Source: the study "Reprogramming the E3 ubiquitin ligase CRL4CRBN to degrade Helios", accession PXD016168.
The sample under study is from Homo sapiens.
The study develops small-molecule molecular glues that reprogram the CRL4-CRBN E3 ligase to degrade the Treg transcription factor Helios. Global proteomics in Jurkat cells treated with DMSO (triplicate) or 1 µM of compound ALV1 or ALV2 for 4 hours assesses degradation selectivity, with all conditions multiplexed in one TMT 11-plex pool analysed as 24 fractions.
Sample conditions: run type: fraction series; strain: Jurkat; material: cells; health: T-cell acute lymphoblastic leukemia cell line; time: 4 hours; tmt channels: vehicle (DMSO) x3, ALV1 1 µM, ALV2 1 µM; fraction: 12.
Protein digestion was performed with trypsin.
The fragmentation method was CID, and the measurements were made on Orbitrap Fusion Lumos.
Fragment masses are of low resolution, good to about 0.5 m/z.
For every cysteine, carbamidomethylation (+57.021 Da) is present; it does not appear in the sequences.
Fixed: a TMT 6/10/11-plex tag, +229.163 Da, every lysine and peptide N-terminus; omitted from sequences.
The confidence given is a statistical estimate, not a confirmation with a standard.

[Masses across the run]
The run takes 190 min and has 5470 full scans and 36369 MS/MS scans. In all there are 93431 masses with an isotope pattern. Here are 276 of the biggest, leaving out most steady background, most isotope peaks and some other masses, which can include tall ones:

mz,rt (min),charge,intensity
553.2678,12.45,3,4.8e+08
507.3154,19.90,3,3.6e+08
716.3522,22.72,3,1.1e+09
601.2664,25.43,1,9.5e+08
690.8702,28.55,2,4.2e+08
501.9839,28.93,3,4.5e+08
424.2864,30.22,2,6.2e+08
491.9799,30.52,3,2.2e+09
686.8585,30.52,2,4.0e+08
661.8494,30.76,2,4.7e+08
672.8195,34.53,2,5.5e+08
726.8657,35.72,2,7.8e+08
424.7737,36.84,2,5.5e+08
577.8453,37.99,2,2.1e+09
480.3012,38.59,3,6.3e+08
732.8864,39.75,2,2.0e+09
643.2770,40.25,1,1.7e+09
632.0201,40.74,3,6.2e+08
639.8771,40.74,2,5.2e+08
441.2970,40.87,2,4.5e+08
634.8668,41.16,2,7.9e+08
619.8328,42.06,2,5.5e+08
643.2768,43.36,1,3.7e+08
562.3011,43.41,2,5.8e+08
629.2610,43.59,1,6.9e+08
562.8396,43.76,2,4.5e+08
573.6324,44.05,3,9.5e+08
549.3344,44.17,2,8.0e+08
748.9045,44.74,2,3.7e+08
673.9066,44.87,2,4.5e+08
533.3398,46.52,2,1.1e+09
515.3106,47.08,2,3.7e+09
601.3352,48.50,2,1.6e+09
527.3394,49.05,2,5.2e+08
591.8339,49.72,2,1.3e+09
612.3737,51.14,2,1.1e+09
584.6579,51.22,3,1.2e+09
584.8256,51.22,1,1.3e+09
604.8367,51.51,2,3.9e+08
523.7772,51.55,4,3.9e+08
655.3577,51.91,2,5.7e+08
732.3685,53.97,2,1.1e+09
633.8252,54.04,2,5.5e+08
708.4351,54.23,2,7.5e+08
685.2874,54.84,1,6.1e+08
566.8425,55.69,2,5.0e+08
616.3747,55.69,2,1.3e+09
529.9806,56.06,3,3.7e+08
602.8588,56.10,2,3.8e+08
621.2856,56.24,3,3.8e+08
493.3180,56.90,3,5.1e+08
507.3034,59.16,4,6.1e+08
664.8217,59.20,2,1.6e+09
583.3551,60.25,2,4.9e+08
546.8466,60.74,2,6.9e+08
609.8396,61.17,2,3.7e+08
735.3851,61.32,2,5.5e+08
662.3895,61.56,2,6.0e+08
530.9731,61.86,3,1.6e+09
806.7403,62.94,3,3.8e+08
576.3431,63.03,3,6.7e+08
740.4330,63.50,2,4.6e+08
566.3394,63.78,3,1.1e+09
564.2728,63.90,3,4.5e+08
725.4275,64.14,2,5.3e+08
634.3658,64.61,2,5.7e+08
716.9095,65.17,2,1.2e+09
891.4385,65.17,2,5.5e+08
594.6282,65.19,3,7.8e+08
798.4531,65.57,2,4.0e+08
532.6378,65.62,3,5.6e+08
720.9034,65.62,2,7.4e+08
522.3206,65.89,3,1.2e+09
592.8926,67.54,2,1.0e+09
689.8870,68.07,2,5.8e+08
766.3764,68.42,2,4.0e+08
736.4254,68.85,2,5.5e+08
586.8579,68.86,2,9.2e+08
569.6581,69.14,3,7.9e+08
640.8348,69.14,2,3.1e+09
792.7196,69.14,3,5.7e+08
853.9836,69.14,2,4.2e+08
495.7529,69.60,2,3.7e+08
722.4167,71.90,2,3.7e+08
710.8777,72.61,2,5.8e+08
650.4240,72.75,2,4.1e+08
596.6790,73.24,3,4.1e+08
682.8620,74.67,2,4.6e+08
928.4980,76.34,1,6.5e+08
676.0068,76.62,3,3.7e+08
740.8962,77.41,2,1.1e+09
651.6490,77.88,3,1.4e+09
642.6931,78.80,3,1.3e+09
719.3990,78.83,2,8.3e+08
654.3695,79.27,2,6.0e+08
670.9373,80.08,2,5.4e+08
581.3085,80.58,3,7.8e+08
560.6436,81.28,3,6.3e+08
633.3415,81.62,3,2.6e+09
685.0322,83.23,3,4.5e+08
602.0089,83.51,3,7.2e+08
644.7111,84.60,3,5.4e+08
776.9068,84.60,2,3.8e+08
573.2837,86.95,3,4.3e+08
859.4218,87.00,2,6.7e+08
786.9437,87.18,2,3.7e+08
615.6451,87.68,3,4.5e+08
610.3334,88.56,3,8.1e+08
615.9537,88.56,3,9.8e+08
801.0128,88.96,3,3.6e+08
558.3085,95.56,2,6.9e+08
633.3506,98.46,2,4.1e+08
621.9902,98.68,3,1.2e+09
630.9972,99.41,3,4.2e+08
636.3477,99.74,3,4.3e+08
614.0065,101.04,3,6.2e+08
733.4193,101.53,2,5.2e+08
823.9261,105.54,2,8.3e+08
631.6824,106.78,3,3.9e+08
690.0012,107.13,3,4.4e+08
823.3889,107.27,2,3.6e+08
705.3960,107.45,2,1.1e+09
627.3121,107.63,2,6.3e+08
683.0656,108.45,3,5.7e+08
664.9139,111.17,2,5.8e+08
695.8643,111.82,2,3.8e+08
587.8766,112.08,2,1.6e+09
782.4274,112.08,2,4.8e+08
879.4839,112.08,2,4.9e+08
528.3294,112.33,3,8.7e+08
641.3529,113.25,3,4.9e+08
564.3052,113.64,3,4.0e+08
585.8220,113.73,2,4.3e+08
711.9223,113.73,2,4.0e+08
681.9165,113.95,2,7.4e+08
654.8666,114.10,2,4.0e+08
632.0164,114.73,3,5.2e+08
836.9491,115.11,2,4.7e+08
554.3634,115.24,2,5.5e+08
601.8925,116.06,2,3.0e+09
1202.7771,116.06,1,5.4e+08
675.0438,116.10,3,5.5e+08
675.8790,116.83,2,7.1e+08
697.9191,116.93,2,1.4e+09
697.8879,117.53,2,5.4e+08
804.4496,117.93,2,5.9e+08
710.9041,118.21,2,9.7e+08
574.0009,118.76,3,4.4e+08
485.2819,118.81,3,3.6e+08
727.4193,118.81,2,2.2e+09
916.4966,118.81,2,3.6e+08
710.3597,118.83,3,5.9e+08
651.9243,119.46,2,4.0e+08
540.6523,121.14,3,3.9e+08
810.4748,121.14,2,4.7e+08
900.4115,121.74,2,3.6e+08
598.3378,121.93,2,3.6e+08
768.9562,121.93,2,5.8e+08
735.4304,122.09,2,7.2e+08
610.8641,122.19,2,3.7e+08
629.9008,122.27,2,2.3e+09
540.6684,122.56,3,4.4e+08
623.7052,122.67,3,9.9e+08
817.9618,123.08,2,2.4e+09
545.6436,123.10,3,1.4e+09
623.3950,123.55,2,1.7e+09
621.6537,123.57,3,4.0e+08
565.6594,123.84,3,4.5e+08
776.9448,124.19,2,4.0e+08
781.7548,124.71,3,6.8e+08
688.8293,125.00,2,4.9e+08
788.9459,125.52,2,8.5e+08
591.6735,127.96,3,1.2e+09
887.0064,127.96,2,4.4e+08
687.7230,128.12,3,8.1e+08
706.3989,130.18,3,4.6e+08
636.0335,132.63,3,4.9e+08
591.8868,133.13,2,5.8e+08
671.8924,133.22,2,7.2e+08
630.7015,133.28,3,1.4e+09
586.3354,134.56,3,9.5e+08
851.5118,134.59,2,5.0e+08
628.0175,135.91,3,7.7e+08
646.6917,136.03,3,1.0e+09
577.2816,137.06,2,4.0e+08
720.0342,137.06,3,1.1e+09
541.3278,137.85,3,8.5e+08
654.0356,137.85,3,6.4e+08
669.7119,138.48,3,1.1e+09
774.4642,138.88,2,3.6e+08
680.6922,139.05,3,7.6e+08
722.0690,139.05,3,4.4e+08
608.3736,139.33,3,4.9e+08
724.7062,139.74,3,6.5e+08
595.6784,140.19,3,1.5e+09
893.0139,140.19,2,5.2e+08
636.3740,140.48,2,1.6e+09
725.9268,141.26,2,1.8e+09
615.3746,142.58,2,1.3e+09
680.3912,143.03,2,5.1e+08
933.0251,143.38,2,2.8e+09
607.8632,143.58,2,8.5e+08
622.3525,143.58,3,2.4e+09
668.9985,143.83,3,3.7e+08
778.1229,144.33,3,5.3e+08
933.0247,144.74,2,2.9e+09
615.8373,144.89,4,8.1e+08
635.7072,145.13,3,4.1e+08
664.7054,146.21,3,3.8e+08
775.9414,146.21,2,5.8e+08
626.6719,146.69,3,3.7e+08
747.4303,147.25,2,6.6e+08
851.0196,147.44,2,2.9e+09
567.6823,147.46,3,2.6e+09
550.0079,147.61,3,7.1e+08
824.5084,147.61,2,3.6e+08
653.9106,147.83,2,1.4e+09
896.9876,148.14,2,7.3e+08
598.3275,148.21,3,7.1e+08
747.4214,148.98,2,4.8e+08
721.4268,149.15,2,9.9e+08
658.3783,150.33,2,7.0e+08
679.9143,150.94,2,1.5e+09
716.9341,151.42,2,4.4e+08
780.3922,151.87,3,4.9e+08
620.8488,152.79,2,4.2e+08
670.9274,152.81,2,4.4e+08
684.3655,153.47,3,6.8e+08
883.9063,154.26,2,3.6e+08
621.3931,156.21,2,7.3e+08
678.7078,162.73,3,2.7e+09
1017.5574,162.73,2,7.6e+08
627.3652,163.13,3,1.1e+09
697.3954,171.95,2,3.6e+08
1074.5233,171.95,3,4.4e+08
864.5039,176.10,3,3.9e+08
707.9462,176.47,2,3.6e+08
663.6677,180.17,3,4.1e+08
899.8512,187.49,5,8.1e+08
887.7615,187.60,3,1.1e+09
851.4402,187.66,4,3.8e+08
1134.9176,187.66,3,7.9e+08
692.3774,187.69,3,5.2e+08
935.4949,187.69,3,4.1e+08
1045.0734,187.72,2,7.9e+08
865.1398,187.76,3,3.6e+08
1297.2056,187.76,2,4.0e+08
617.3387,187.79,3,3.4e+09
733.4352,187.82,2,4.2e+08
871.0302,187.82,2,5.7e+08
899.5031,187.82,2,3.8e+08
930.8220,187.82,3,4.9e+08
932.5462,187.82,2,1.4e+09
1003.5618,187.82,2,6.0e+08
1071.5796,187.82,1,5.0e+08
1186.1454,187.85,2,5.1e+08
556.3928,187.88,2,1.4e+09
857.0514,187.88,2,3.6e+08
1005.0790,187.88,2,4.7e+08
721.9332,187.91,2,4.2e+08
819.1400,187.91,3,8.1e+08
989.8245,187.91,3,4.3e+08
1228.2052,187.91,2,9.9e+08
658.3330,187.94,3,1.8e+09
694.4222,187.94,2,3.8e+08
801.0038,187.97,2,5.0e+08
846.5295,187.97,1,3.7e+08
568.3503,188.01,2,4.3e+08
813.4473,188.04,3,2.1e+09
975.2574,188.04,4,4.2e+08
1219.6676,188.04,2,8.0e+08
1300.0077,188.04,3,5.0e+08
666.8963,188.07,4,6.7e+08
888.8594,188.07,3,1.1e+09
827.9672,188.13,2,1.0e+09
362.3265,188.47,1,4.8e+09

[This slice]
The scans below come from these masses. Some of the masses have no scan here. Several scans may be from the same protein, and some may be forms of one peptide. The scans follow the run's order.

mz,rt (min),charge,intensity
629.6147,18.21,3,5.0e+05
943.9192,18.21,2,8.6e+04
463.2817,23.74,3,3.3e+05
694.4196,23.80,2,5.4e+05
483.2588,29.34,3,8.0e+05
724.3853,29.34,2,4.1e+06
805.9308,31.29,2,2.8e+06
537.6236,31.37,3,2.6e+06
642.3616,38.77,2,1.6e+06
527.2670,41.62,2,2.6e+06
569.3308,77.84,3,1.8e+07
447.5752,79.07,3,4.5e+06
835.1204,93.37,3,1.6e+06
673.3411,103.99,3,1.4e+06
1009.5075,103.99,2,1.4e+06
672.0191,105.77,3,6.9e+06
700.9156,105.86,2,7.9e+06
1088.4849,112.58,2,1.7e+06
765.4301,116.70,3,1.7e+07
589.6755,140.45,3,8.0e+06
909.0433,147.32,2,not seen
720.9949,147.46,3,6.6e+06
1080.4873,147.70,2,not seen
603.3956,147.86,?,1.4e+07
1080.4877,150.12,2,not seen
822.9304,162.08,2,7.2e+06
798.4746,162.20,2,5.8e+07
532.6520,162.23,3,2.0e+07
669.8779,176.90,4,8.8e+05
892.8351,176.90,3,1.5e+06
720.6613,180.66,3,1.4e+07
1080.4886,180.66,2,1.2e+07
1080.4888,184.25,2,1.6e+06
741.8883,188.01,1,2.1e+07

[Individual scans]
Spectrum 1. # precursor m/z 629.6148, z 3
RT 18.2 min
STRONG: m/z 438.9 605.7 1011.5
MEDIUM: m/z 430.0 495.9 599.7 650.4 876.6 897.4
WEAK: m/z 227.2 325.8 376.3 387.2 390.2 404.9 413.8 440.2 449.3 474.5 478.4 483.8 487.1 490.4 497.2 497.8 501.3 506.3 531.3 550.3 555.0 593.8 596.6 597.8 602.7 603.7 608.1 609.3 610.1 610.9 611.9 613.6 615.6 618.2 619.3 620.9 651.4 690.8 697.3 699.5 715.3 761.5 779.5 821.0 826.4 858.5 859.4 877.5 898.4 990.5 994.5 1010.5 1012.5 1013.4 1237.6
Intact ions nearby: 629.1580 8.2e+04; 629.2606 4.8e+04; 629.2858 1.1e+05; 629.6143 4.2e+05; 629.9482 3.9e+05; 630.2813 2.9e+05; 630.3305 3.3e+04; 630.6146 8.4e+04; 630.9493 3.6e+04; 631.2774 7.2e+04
Possible identities:
1) CCM[+15.9949]EANPECNK (confidence 99%)
Explained peaks:
m/z 325.8: y3^2+
m/z 376.3: y1
m/z 413.8: b4^2+
m/z 430.0: y5-H2O^2+
m/z 438.9: y5^2+
m/z 449.3: b5^2+
m/z 490.4: y2
m/z 495.9: y6^2+
m/z 506.3: b6^2+
m/z 550.3: b2
m/z 555.0: b7^2+
m/z 650.4: y3
m/z 651.4: y3 13C
m/z 697.3: b3
m/z 699.5: b9^2+
m/z 761.5: y4-H2O
m/z 779.5: y4
m/z 826.4: b4
m/z 858.5: y5-H2O
m/z 859.4: y5-H2O 13C
m/z 876.6: y5
m/z 877.5: y5 13C
m/z 897.4: b5
m/z 898.4: b5 13C
m/z 990.5: y6
m/z 994.5: b6-NH3
m/z 1011.5: b6
m/z 1012.5: b6 13C
m/z 1237.6: b8

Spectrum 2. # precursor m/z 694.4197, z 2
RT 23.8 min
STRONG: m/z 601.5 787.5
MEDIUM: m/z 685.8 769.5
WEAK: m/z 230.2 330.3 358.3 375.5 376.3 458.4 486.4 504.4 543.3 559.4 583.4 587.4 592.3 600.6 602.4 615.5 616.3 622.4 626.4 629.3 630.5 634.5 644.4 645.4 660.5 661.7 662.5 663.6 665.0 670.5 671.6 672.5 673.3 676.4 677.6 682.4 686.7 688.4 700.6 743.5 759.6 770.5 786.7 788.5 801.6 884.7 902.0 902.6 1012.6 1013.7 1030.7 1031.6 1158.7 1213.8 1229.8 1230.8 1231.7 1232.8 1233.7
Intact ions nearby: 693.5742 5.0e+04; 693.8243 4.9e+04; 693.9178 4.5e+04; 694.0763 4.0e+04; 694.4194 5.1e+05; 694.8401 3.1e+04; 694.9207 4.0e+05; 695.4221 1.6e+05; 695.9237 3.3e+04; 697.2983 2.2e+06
Possible identities:
1) QQTTVPQK (confidence 90%)
Explained peaks:
m/z 330.3: a1
m/z 358.3: b1
m/z 376.3: y1
m/z 458.4: a2
m/z 486.4: b2
m/z 504.4: y2
m/z 559.4: a3
m/z 587.4: b3
m/z 601.5: y3
m/z 602.4: y3 13C
m/z 660.5: a4
m/z 670.5: b4-H2O
m/z 671.6: b4-H2O 13C
m/z 685.8: parent-H2O^2+
m/z 688.4: b4
m/z 700.6: y4
m/z 759.6: a5
m/z 769.5: b5-H2O
m/z 787.5: b5
m/z 788.5: b5 13C
m/z 801.6: y5
m/z 902.6: y6
m/z 1030.7: y7
m/z 1031.6: y7 13C

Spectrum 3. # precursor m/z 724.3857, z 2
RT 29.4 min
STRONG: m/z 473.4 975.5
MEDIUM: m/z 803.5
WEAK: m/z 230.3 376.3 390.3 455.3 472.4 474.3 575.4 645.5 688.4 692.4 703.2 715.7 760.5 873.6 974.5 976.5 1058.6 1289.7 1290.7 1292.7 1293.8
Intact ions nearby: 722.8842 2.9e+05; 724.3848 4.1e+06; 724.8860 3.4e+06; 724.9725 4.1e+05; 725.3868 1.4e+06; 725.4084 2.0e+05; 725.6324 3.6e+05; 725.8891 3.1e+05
Possible identities:
1) CGQLDGDPK (confidence 99%)
Explained peaks:
m/z 376.3: y1
m/z 390.3: b1
m/z 473.4: y2
m/z 474.3: y2 13C
m/z 575.4: b3
m/z 645.5: y4
m/z 688.4: b4
m/z 715.7: parent-H2O^2+
m/z 803.5: b5
m/z 975.5: b7
m/z 976.5: b7 13C

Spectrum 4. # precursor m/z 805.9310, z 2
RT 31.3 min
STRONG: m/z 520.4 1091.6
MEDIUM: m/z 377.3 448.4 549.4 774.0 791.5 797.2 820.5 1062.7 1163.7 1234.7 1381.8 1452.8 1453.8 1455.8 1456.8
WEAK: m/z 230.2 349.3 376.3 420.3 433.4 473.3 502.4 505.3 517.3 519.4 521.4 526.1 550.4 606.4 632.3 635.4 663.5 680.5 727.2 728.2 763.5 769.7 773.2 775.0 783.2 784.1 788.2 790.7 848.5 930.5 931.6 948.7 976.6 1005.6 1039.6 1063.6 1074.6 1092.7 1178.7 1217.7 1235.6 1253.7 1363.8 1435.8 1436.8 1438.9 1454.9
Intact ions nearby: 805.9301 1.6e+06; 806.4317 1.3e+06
Possible identities:
1) FATGGQGQDSGK (confidence 99%)
Explained peaks:
m/z 349.3: a1
m/z 376.3: y1
m/z 377.3: b1
m/z 420.3: a2
m/z 433.4: y2
m/z 448.4: b2
m/z 502.4: y3-H2O
m/z 520.4: y3
m/z 549.4: b3
m/z 550.4: b3 13C
m/z 606.4: b4
m/z 635.4: y4
m/z 663.5: b5
m/z 763.5: y5
m/z 791.5: b6
m/z 797.2: parent-H2O^2+
m/z 820.5: y6
m/z 848.5: b7
m/z 930.5: y7-H2O
m/z 931.6: y7-NH3
m/z 976.6: b8
m/z 1005.6: y8
m/z 1062.7: y9
m/z 1074.6: b9-NH3
m/z 1091.6: b9
m/z 1092.7: b9 13C
m/z 1163.7: y10
m/z 1178.7: b10
m/z 1234.7: y11

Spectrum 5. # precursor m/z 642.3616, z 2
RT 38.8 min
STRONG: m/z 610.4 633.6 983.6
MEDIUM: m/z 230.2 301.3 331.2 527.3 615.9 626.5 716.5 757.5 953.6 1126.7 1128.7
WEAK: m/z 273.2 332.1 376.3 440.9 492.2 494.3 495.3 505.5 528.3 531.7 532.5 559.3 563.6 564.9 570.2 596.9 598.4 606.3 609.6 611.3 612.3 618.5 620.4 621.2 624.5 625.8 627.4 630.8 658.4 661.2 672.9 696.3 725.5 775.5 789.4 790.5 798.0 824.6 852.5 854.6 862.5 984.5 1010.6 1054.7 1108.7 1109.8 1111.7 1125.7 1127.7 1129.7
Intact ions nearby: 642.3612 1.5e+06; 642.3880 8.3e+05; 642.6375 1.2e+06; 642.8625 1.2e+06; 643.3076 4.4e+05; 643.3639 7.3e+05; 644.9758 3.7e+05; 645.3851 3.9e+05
Possible identities:
1) APEVPTEGVR (confidence 99%)
Explained peaks:
m/z 273.2: a1
m/z 301.3: b1
m/z 331.2: y3
m/z 527.3: b3
m/z 528.3: b3 13C
m/z 598.4: a4
m/z 626.5: b4
m/z 627.4: b4 13C
m/z 633.6: parent-H2O^2+
m/z 658.4: y6
m/z 757.5: y7
m/z 824.6: b6
m/z 953.6: b7
m/z 983.6: y9
m/z 984.5: y9 13C
m/z 1010.6: b8
m/z 1109.8: b9

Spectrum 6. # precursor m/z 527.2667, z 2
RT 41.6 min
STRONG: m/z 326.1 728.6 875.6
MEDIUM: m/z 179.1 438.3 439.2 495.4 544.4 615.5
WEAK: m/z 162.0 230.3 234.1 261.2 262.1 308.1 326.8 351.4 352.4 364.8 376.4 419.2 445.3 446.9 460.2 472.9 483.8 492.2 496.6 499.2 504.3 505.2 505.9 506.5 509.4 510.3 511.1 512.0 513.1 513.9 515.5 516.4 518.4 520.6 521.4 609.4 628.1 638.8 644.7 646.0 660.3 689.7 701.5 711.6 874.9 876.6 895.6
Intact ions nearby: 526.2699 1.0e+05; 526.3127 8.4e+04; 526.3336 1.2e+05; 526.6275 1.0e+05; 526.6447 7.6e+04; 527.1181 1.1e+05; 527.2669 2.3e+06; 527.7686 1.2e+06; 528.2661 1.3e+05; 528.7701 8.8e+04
Possible identities:
1) TNVALM[+15.9949]C (confidence 99%)
Explained peaks:
m/z 179.1: y1
m/z 308.1: y2-H2O
m/z 326.1: y2
m/z 439.2: y3
m/z 445.3: b2
m/z 510.3: y4
m/z 511.1: y4 13C
m/z 518.4: parent-H2O^2+
m/z 544.4: b3
m/z 609.4: y5
m/z 615.5: b4
m/z 728.6: b5
m/z 875.6: b6
m/z 876.6: b6 13C

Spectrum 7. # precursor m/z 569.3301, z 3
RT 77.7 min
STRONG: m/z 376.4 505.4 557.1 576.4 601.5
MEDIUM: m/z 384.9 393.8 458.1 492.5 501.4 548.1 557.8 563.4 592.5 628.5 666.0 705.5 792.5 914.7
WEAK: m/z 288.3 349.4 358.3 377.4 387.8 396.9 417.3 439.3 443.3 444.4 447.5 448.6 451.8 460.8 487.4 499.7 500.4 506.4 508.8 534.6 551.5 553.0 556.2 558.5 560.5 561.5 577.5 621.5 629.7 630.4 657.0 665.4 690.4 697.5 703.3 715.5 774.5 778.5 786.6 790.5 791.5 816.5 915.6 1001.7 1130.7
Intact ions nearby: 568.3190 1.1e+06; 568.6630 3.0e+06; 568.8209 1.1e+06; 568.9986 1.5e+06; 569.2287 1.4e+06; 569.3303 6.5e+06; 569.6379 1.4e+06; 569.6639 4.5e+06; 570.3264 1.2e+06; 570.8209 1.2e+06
Possible identities:
1) TLLASAQSEAEK (confidence 99%)
Explained peaks:
m/z 376.4: y1
m/z 377.4: y1 13C
m/z 384.9: b6-H2O^2+
m/z 393.8: b6^2+
m/z 396.9: y5^2+
m/z 444.4: b2
m/z 458.1: b7^2+
m/z 460.8: y6^2+
m/z 487.4: y2-H2O or y7-H2O^2+
m/z 492.5: b8-H2O^2+
m/z 501.4: b8^2+
m/z 505.4: y2
m/z 506.4: y2 13C
m/z 557.1: b9-H2O^2+
m/z 558.5: y3-H2O
m/z 563.4: parent-H2O^3+
m/z 576.4: y3
m/z 577.5: y3 13C
m/z 592.5: b10-H2O^2+
m/z 601.5: b10^2+
m/z 628.5: b4
m/z 629.7: b4 13C
m/z 657.0: b11-H2O^2+
m/z 666.0: b11^2+
m/z 697.5: b5-H2O
m/z 705.5: y4
m/z 715.5: b5
m/z 774.5: y5-H2O
m/z 786.6: b6
m/z 792.5: y5
m/z 914.7: b7
m/z 915.6: b7 13C
m/z 1001.7: b8
m/z 1130.7: b9

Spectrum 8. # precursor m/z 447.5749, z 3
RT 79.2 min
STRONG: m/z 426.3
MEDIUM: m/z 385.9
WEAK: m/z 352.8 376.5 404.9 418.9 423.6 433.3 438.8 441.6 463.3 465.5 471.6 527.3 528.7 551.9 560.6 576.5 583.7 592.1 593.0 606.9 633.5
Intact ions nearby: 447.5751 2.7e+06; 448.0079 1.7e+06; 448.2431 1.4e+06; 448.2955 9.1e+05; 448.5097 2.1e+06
Possible identities: no peptide assigned

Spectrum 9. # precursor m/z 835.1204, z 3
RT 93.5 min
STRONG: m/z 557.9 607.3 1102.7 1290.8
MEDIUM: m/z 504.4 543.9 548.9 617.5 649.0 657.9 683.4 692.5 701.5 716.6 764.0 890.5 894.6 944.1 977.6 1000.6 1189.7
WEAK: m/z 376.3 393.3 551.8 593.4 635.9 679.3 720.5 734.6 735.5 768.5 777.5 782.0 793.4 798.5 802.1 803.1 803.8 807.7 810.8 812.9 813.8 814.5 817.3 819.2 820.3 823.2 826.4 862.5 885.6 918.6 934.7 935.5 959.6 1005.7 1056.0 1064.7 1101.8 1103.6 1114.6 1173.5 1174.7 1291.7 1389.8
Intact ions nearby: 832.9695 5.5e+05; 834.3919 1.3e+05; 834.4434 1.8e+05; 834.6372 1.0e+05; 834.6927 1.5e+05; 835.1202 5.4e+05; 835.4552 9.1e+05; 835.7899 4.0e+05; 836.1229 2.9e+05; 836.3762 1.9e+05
Possible identities:
1) YPTEGISHVTSPSSDVIQK (confidence 99%)
Explained peaks:
m/z 376.3: y1
m/z 393.3: b1
m/z 504.4: y2
m/z 551.8: y8^2+
m/z 557.9: b8^2+
m/z 607.3: b9^2+
m/z 617.5: y3
m/z 649.0: b10-H2O^2+
m/z 657.9: b10^2+
m/z 692.5: b11-H2O^2+ or a4
m/z 701.5: b11^2+
m/z 716.6: y4
m/z 720.5: b4
m/z 764.0: y12^2+
m/z 777.5: b5
m/z 793.4: b13^2+
m/z 798.5: y13-H2O^2+
m/z 807.7: y13^2+
m/z 814.5: y5-NH3
m/z 862.5: a6
m/z 885.6: b15-H2O^2+
m/z 890.5: b6
m/z 894.6: b15^2+
m/z 918.6: y6
m/z 944.1: b16^2+
m/z 959.6: b7-H2O
m/z 977.6: b7
m/z 1000.6: b17^2+
m/z 1005.7: y7
m/z 1064.7: b18^2+
m/z 1102.7: y8
m/z 1103.6: y8 13C
m/z 1114.6: b8
m/z 1189.7: y9
m/z 1290.8: y10
m/z 1291.7: y10 13C
m/z 1389.8: y11

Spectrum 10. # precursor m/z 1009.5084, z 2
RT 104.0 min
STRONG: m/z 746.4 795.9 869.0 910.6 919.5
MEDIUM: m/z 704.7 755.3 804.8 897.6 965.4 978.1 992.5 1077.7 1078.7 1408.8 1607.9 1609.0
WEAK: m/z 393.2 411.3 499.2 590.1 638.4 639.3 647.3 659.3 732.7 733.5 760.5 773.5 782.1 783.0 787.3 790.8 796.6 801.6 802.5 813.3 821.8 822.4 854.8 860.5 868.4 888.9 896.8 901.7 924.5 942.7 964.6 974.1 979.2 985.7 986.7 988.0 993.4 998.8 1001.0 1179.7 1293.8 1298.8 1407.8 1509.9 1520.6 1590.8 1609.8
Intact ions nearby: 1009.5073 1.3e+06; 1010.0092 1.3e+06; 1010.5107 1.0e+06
Possible identities:
1) IASHYYITNDTVQTY (confidence 99%)
Explained peaks:
m/z 393.2: y3-H2O
m/z 411.3: y3
m/z 638.4: b4
m/z 639.3: b4 13C
m/z 773.5: a5
m/z 801.6: b5
m/z 802.5: b5 13C
m/z 804.8: b12^2+
m/z 822.4: y7-H2O
m/z 924.5: y8-NH3
m/z 964.6: b6
m/z 1077.7: b7
m/z 1407.8: b10
m/z 1590.8: b12-NH3
m/z 1607.9: b12

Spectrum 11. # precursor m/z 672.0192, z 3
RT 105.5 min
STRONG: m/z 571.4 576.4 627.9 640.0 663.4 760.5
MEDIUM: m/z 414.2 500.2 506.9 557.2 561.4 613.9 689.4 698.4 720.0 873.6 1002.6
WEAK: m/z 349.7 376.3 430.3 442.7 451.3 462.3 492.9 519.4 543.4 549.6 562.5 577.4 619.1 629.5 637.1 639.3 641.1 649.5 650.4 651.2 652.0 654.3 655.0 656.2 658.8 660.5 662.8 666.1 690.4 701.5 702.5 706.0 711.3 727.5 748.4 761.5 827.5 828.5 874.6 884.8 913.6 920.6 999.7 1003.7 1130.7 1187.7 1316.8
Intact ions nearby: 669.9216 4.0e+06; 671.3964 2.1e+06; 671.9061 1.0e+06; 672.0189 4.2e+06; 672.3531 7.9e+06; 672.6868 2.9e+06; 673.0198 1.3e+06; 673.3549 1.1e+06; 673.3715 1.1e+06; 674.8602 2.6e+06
Possible identities:
1) MTVHEGQELALGCLAR (confidence 99%)
Explained peaks:
m/z 349.7: b4^2+
m/z 414.2: b5^2+
m/z 442.7: b6^2+
m/z 462.3: b2
m/z 492.9: y9-H2O^2+
m/z 506.9: b7^2+
m/z 519.4: y4
m/z 543.4: b3-H2O
m/z 561.4: b3
m/z 562.5: b3 13C
m/z 571.4: b8^2+
m/z 576.4: y5
m/z 577.4: y5 13C
m/z 619.1: b9-H2O^2+
m/z 627.9: b9^2+
m/z 663.4: b10^2+
m/z 689.4: y6
m/z 690.4: y6 13C
m/z 698.4: b4
m/z 720.0: b11^2+
m/z 727.5: y13^2+
m/z 748.4: b12^2+
m/z 760.5: y7
m/z 761.5: y7 13C
m/z 828.5: b13^2+
m/z 873.6: y8
m/z 874.6: y8 13C
m/z 920.6: b15^2+
m/z 1002.6: y9
m/z 1003.7: y9 13C
m/z 1130.7: y10
m/z 1187.7: y11
m/z 1316.8: y12

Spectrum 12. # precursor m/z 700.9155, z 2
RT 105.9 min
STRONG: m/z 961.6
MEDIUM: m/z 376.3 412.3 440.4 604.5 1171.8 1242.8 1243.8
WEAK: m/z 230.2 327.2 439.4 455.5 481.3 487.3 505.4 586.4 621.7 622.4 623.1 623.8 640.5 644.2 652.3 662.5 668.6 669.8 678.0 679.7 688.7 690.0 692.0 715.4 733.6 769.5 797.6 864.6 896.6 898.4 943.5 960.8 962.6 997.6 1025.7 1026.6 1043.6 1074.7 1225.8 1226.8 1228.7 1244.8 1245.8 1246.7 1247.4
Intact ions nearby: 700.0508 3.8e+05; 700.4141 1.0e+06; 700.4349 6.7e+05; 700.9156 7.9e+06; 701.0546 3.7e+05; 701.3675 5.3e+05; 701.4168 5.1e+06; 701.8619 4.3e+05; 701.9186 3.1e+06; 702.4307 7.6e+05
Possible identities:
1) PLPMEVEK (confidence 99%)
Explained peaks:
m/z 376.3: y1
m/z 412.3: a2
m/z 440.4: b2
m/z 505.4: y2
m/z 604.5: y3
m/z 668.6: b4
m/z 692.0: parent-H2O^2+
m/z 733.6: y4
m/z 769.5: a5
m/z 797.6: b5
m/z 864.6: y5
m/z 896.6: b6
m/z 961.6: y6
m/z 962.6: y6 13C
m/z 1025.7: b7
m/z 1026.6: b7 13C
m/z 1074.7: y7

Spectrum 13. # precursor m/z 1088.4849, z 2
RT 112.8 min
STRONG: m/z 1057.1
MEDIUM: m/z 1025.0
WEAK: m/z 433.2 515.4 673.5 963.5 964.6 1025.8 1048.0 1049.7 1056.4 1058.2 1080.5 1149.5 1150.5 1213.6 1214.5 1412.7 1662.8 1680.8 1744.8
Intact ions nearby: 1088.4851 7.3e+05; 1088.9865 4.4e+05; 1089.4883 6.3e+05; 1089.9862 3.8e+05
Possible identities:
1) GVESVFDIM[+15.9949]EM[+15.9949]EDEER (confidence 60%)
Explained peaks:
m/z 433.2: y3
m/z 515.4: b3
m/z 963.5: b7
m/z 1213.6: y9

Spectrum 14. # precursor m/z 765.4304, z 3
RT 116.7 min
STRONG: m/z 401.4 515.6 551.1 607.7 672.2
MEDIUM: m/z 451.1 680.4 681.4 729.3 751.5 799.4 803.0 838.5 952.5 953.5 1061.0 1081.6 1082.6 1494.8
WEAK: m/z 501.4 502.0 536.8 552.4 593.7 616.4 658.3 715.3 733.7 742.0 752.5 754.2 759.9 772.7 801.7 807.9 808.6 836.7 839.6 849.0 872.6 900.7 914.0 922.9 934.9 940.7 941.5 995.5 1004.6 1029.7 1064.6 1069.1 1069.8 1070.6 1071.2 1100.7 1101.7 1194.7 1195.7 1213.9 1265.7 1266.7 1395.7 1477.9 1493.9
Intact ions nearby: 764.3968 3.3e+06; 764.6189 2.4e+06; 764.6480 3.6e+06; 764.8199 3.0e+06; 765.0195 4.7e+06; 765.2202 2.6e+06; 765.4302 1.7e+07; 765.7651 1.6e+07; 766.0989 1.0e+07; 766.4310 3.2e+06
Possible identities:
1) KVDVEALENSAGATYIR (confidence 99%)
Explained peaks:
m/z 401.4: b3^2+
m/z 451.1: b4^2+
m/z 515.6: b5^2+
m/z 551.1: b6^2+
m/z 552.4: y4
m/z 607.7: b7^2+
m/z 672.2: b8^2+
m/z 680.4: y6
m/z 681.4: y6 13C
m/z 729.3: b9^2+
m/z 751.5: y7
m/z 752.5: y7 13C
m/z 772.7: b10^2+
m/z 801.7: b3
m/z 807.9: b11^2+
m/z 836.7: b12^2+
m/z 838.5: y8
m/z 839.6: y8 13C
m/z 900.7: b4
m/z 922.9: b14^2+
m/z 952.5: y9
m/z 1029.7: b5
m/z 1061.0: b16^2+
m/z 1064.6: y10-NH3
m/z 1081.6: y10
m/z 1082.6: y10 13C
m/z 1100.7: b6
m/z 1101.7: b6 13C
m/z 1194.7: y11
m/z 1213.9: b7
m/z 1265.7: y12
m/z 1493.9: y14

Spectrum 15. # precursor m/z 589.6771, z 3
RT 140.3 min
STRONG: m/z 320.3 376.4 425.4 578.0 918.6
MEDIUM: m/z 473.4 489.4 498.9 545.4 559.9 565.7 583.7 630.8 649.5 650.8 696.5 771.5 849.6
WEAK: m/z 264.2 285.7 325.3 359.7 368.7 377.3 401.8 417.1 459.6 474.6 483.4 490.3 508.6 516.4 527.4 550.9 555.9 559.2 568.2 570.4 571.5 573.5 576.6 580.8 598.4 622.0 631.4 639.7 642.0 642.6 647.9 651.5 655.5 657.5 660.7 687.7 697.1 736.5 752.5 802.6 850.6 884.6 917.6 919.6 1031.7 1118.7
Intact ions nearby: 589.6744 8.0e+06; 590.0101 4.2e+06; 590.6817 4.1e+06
Possible identities:
1) RSSKENCAK (confidence 35%)
Explained peaks:
m/z 376.4: y1
m/z 377.3: y1 13C
m/z 459.6: b4^2+
m/z 473.4: b2
m/z 580.8: b6^2+
m/z 583.7: parent-H2O^3+
m/z 647.9: y7^2+
m/z 687.7: b8-H2O^2+
m/z 696.5: b8^2+
m/z 917.6: b4

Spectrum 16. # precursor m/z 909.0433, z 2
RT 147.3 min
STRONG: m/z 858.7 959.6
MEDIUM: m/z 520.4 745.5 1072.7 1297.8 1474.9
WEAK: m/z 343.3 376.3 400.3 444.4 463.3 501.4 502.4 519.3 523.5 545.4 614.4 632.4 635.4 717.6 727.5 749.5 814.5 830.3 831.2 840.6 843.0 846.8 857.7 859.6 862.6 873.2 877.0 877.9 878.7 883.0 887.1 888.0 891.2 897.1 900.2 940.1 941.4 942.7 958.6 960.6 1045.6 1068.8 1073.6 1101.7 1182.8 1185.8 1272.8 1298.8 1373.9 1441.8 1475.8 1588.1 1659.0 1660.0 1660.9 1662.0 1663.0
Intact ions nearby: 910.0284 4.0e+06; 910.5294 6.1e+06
Possible identities:
1) ITTSLLPINN[+0.9840]GSK (confidence 99%)
Explained peaks:
m/z 343.3: b1
m/z 376.3: y1
m/z 444.4: b2
m/z 463.3: y2
m/z 502.4: y3-H2O
m/z 520.4: y3
m/z 545.4: b3
m/z 614.4: b4-H2O
m/z 632.4: b4
m/z 635.4: y4
m/z 717.6: a5
m/z 727.5: b5-H2O
m/z 745.5: b5
m/z 749.5: y5
m/z 840.6: b6-H2O
m/z 858.7: b6
m/z 859.6: b6 13C
m/z 862.6: y6
m/z 900.2: parent-H2O^2+
m/z 959.6: y7
m/z 960.6: y7 13C
m/z 1068.8: b8
m/z 1072.7: y8
m/z 1073.6: y8 13C
m/z 1182.8: b9
m/z 1185.8: y9
m/z 1272.8: y10
m/z 1297.8: b10
m/z 1298.8: b10 13C
m/z 1373.9: y11
m/z 1441.8: b12
m/z 1474.9: y12
m/z 1475.8: y12 13C

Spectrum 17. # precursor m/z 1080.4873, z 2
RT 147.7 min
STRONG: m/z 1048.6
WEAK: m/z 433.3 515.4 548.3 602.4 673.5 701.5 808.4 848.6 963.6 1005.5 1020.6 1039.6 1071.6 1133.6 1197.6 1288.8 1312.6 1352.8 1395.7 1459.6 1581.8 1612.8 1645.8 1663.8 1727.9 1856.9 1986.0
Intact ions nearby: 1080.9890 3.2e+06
Possible identities:
1) GVESVFDIM[+15.9949]EMEDEER (confidence 98%)
Explained peaks:
m/z 433.3: y3
m/z 515.4: b3
m/z 548.3: y4
m/z 602.4: b4
m/z 701.5: b5
m/z 808.4: y6
m/z 963.6: b7
m/z 1048.6: a8
m/z 1197.6: y9
m/z 1352.8: b10
m/z 1459.6: y11
m/z 1612.8: b12
m/z 1727.9: b13
m/z 1986.0: b15

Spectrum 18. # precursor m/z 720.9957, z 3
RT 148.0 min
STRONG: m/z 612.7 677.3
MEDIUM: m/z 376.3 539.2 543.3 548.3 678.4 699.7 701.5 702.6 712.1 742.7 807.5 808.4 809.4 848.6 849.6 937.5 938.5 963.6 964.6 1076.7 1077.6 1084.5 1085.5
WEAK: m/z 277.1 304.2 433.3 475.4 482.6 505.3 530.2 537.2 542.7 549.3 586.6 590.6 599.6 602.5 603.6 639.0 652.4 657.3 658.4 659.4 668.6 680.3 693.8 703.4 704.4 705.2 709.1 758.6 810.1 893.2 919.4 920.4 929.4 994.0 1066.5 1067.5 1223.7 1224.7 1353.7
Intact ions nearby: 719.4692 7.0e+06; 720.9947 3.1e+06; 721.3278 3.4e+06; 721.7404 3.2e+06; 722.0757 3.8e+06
Possible identities:
1) GVESVFDIM[+15.9949]EMEDEER as its M+1 isotope (confidence 99%)
Explained peaks:
m/z 304.2: y2
m/z 433.3: y3
m/z 539.2: b8^2+
m/z 542.7: y8^2+
m/z 548.3: y4
m/z 549.3: y4 13C
m/z 599.6: y9^2+
m/z 602.5: b4
m/z 603.6: b9-H2O^2+
m/z 612.7: b9^2+
m/z 659.4: y5-H2O
m/z 677.3: y5
m/z 678.4: y5 13C
m/z 701.5: b5
m/z 702.6: b5 13C
m/z 742.7: b11^2+
m/z 808.4: y6
m/z 809.4: y6 13C
m/z 848.6: b6
m/z 919.4: y7-H2O
m/z 937.5: y7 or y15^2+
m/z 963.6: b7
m/z 1066.5: y8-H2O
m/z 1076.7: b8
m/z 1084.5: y8
m/z 1085.5: y8 13C
m/z 1223.7: b9

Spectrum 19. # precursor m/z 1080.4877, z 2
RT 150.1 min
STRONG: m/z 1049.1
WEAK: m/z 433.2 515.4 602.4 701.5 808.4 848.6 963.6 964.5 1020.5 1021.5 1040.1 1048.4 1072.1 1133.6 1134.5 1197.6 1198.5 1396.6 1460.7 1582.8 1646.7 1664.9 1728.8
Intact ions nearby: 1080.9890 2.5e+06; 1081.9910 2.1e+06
Same precursor as scan 17, but 2 min later. The peaks in common include scan 17's b3, b4, b7, y3, y6 and y9.
Possible identities:
1) GVESVFDIM[+15.9949]EMEDEER (confidence 80%)
2) GVESVFDIMEM[+15.9949]EDEER (confidence 10%)
Explained peaks (best match):
m/z 433.2: y3
m/z 515.4: b3
m/z 602.4: b4
m/z 808.4: y6
m/z 848.6: b6
m/z 963.6: b7
m/z 1197.6: y9

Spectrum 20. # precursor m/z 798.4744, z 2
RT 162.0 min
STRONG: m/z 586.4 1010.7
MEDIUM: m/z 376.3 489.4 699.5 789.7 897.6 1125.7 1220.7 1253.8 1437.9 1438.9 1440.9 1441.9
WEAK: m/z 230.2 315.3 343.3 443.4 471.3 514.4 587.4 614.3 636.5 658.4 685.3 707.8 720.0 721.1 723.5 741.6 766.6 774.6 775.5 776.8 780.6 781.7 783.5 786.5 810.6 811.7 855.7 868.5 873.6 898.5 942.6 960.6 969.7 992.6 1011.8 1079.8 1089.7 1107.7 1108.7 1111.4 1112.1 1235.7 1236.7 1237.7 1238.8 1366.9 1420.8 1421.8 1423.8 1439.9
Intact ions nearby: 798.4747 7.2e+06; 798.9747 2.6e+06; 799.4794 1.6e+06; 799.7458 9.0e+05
Possible identities:
1) LQDLSSSFLK (confidence 99%)
Explained peaks:
m/z 315.3: a1
m/z 343.3: b1
m/z 376.3: y1
m/z 443.4: a2
m/z 471.3: b2
m/z 489.4: y2
m/z 586.4: b3
m/z 587.4: b3 13C
m/z 636.5: y3
m/z 699.5: b4
m/z 723.5: y4
m/z 786.5: b5
m/z 789.7: parent-H2O^2+
m/z 810.6: y5
m/z 811.7: y5 13C
m/z 855.7: b6-H2O
m/z 873.6: b6
m/z 897.6: y6
m/z 898.5: y6 13C
m/z 942.6: b7-H2O
m/z 960.6: b7
m/z 992.6: y7-H2O
m/z 1010.7: y7
m/z 1011.8: y7 13C
m/z 1089.7: b8-H2O
m/z 1107.7: b8 or y8-H2O
m/z 1125.7: y8
m/z 1220.7: b9
m/z 1235.7: y9-H2O
m/z 1236.7: y9-NH3
m/z 1237.7: y9-NH3 13C
m/z 1253.8: y9

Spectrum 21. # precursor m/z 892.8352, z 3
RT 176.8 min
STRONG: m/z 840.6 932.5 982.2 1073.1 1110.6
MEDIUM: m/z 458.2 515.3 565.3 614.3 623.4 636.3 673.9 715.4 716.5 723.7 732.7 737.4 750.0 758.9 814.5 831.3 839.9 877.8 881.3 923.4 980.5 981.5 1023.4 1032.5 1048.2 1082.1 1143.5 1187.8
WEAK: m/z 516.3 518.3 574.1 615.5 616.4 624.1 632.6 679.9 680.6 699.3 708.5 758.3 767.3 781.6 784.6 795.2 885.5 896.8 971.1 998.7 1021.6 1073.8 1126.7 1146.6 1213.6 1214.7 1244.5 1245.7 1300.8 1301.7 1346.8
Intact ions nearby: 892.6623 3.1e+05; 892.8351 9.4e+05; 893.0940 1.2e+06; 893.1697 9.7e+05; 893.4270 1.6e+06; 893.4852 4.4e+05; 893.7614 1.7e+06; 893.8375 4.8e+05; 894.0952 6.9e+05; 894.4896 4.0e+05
Possible identities:
1) AVLAHVDVQTLSSQLAVTVGPGER (confidence 99%)
Explained peaks:
m/z 458.2: y4
m/z 515.3: y5
m/z 516.3: y5 13C
m/z 614.3: y6
m/z 615.5: y6 13C
m/z 632.6: b10^2+
m/z 715.4: y7
m/z 732.7: b12^2+
m/z 758.3: y15^2+
m/z 814.5: y8
m/z 839.9: b14^2+
m/z 885.5: y9
m/z 896.8: b15^2+
m/z 932.5: b16^2+
m/z 998.7: y10
m/z 1032.5: b18^2+
m/z 1126.7: y11
m/z 1213.6: y12
m/z 1245.7: b10-H2O
m/z 1300.8: y13

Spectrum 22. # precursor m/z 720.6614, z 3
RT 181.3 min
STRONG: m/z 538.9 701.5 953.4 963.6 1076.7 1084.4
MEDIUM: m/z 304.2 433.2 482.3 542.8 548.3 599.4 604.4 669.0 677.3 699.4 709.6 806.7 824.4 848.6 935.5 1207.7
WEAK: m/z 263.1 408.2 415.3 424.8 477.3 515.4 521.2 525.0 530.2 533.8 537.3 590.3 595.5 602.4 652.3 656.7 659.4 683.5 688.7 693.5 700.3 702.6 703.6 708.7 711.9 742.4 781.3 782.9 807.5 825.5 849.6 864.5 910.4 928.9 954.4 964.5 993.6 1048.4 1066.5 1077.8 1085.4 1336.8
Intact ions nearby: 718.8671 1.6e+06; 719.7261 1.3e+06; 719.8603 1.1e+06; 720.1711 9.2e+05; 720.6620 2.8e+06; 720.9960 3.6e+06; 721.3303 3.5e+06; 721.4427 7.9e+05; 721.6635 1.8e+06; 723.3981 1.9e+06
Same neutral mass as scan 17, at another charge, but 34 min later. A modification may sit on another residue here, which would move the fragments between the two sites. The peaks in common include scan 17's b3, b4, b5, b7, y3 and y4.
Possible identities:
1) GVESVFDIMEM[+15.9949]EDEER (confidence 99%)
Explained peaks:
m/z 304.2: y2
m/z 415.3: y3-H2O
m/z 424.8: b6^2+
m/z 433.2: y3
m/z 477.3: y7^2+
m/z 482.3: b7^2+
m/z 515.4: b3
m/z 533.8: y8-H2O^2+
m/z 538.9: b8^2+
m/z 542.8: y8^2+
m/z 548.3: y4
m/z 590.3: y9-H2O^2+
m/z 595.5: b9-H2O^2+
m/z 599.4: y9^2+
m/z 602.4: b4
m/z 604.4: b9^2+
m/z 656.7: y10^2+
m/z 659.4: y5-H2O
m/z 669.0: b10^2+
m/z 677.3: y5
m/z 683.5: b5-H2O
m/z 701.5: b5
m/z 702.6: b5 13C
m/z 742.4: b11^2+
m/z 824.4: y6
m/z 825.5: y6 13C
m/z 848.6: b6
m/z 849.6: b6 13C
m/z 864.5: b13^2+
m/z 935.5: y7-H2O
m/z 953.4: y7
m/z 954.4: y7 13C
m/z 963.6: b7
m/z 964.5: b7 13C
m/z 993.6: b15^2+
m/z 1066.5: y8-H2O
m/z 1076.7: b8
m/z 1077.8: b8 13C
m/z 1084.4: y8
m/z 1085.4: y8 13C
m/z 1207.7: b9
m/z 1336.8: b10

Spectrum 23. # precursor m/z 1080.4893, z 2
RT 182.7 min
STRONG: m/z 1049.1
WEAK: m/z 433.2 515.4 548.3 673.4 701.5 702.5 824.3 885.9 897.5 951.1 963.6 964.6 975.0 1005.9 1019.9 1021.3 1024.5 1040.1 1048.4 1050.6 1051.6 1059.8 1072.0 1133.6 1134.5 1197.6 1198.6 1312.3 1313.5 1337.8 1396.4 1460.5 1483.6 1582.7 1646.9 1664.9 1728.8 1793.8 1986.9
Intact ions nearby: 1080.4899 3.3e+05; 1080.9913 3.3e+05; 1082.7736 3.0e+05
The same neutral mass as scan 22, in a different charge state. Recurring here: scan 22's b3, b5, b7, y3 and y4.
Possible identities:
1) GVESVFDIMEM[+15.9949]EDEER (confidence 80%)
2) GVESVFDIM[+15.9949]EMEDEER (confidence 10%)
Explained peaks (best match):
m/z 433.2: y3
m/z 515.4: b3
m/z 548.3: y4
m/z 701.5: b5
m/z 963.6: b7
m/z 964.6: b7 13C
m/z 1197.6: y9

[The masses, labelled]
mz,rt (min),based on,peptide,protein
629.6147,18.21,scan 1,CCM[+15.9949]EANPECNK,DMXL2
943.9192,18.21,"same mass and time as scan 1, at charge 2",CCM[+15.9949]EANPECNK,DMXL2
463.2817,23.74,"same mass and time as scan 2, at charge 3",QQTTVPQK,-
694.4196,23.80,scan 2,QQTTVPQK,-
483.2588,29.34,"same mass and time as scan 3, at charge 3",CGQLDGDPK,MTMR6
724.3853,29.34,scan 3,CGQLDGDPK,MTMR6
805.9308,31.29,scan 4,FATGGQGQDSGK,HIRA
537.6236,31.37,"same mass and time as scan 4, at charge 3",FATGGQGQDSGK,HIRA
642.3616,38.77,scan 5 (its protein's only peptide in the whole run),APEVPTEGVR,RINL (rests on one peptide)
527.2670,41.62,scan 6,TNVALM[+15.9949]C,SNRNP200
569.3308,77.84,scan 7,TLLASAQSEAEK,SNRNP200
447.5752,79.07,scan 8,unknown,-
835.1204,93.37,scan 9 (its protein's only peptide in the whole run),YPTEGISHVTSPSSDVIQK,CEP85 (rests on one peptide)
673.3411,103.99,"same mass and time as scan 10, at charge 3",IASHYYITNDTVQTY,SNRNP200
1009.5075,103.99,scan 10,IASHYYITNDTVQTY,SNRNP200
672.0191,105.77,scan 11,MTVHEGQELALGCLAR,IGSF8
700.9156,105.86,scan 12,PLPMEVEK,HDGF
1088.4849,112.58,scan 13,GVESVFDIM[+15.9949]EM[+15.9949]EDEER (uncertain),"SNRNP200, if the peptide is right"
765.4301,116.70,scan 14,KVDVEALENSAGATYIR,SRP72
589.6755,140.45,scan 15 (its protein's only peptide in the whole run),RSSKENCAK (only a guess),"E2F8, if the peptide is right (rests on one peptide)"
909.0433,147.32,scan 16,ITTSLLPINN[+0.9840]GSK,SNX1
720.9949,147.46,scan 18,GVESVFDIM[+15.9949]EMEDEER as its M+1 isotope,SNRNP200
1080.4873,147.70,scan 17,GVESVFDIM[+15.9949]EMEDEER,SNRNP200
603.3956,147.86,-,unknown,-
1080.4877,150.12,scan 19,GVESVFDIM[+15.9949]EMEDEER (site uncertain),SNRNP200
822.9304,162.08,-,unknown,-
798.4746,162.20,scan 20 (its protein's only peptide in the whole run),LQDLSSSFLK,NOP9 (rests on one peptide)
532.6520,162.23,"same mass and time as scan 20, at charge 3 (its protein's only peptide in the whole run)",LQDLSSSFLK,NOP9 (rests on one peptide)
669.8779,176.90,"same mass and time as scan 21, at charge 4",AVLAHVDVQTLSSQLAVTVGPGER,IGSF8
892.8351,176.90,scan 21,AVLAHVDVQTLSSQLAVTVGPGER,IGSF8
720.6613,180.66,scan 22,GVESVFDIMEM[+15.9949]EDEER,SNRNP200
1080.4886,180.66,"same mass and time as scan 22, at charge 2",GVESVFDIMEM[+15.9949]EDEER,SNRNP200
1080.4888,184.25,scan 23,GVESVFDIMEM[+15.9949]EDEER (site uncertain),SNRNP200
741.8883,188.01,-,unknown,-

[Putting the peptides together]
- Scans 6, 7, 10, 17, 18, 19, 22 and 23: 4 peptides of U5 small nuclear ribonucleoprotein 200 kDa helicase (SNRNP200, O75643). These scans cover residues 332-343, 510-516, 987-1001 and 1978-1993 of its 2136 residues. Scan 13 may belong here too.
- Scans 11 and 21: 2 peptides of Immunoglobulin superfamily member 8 (IGSF8, Q969P0). These scans cover residues 174-189 and 291-314 of its 613 residues.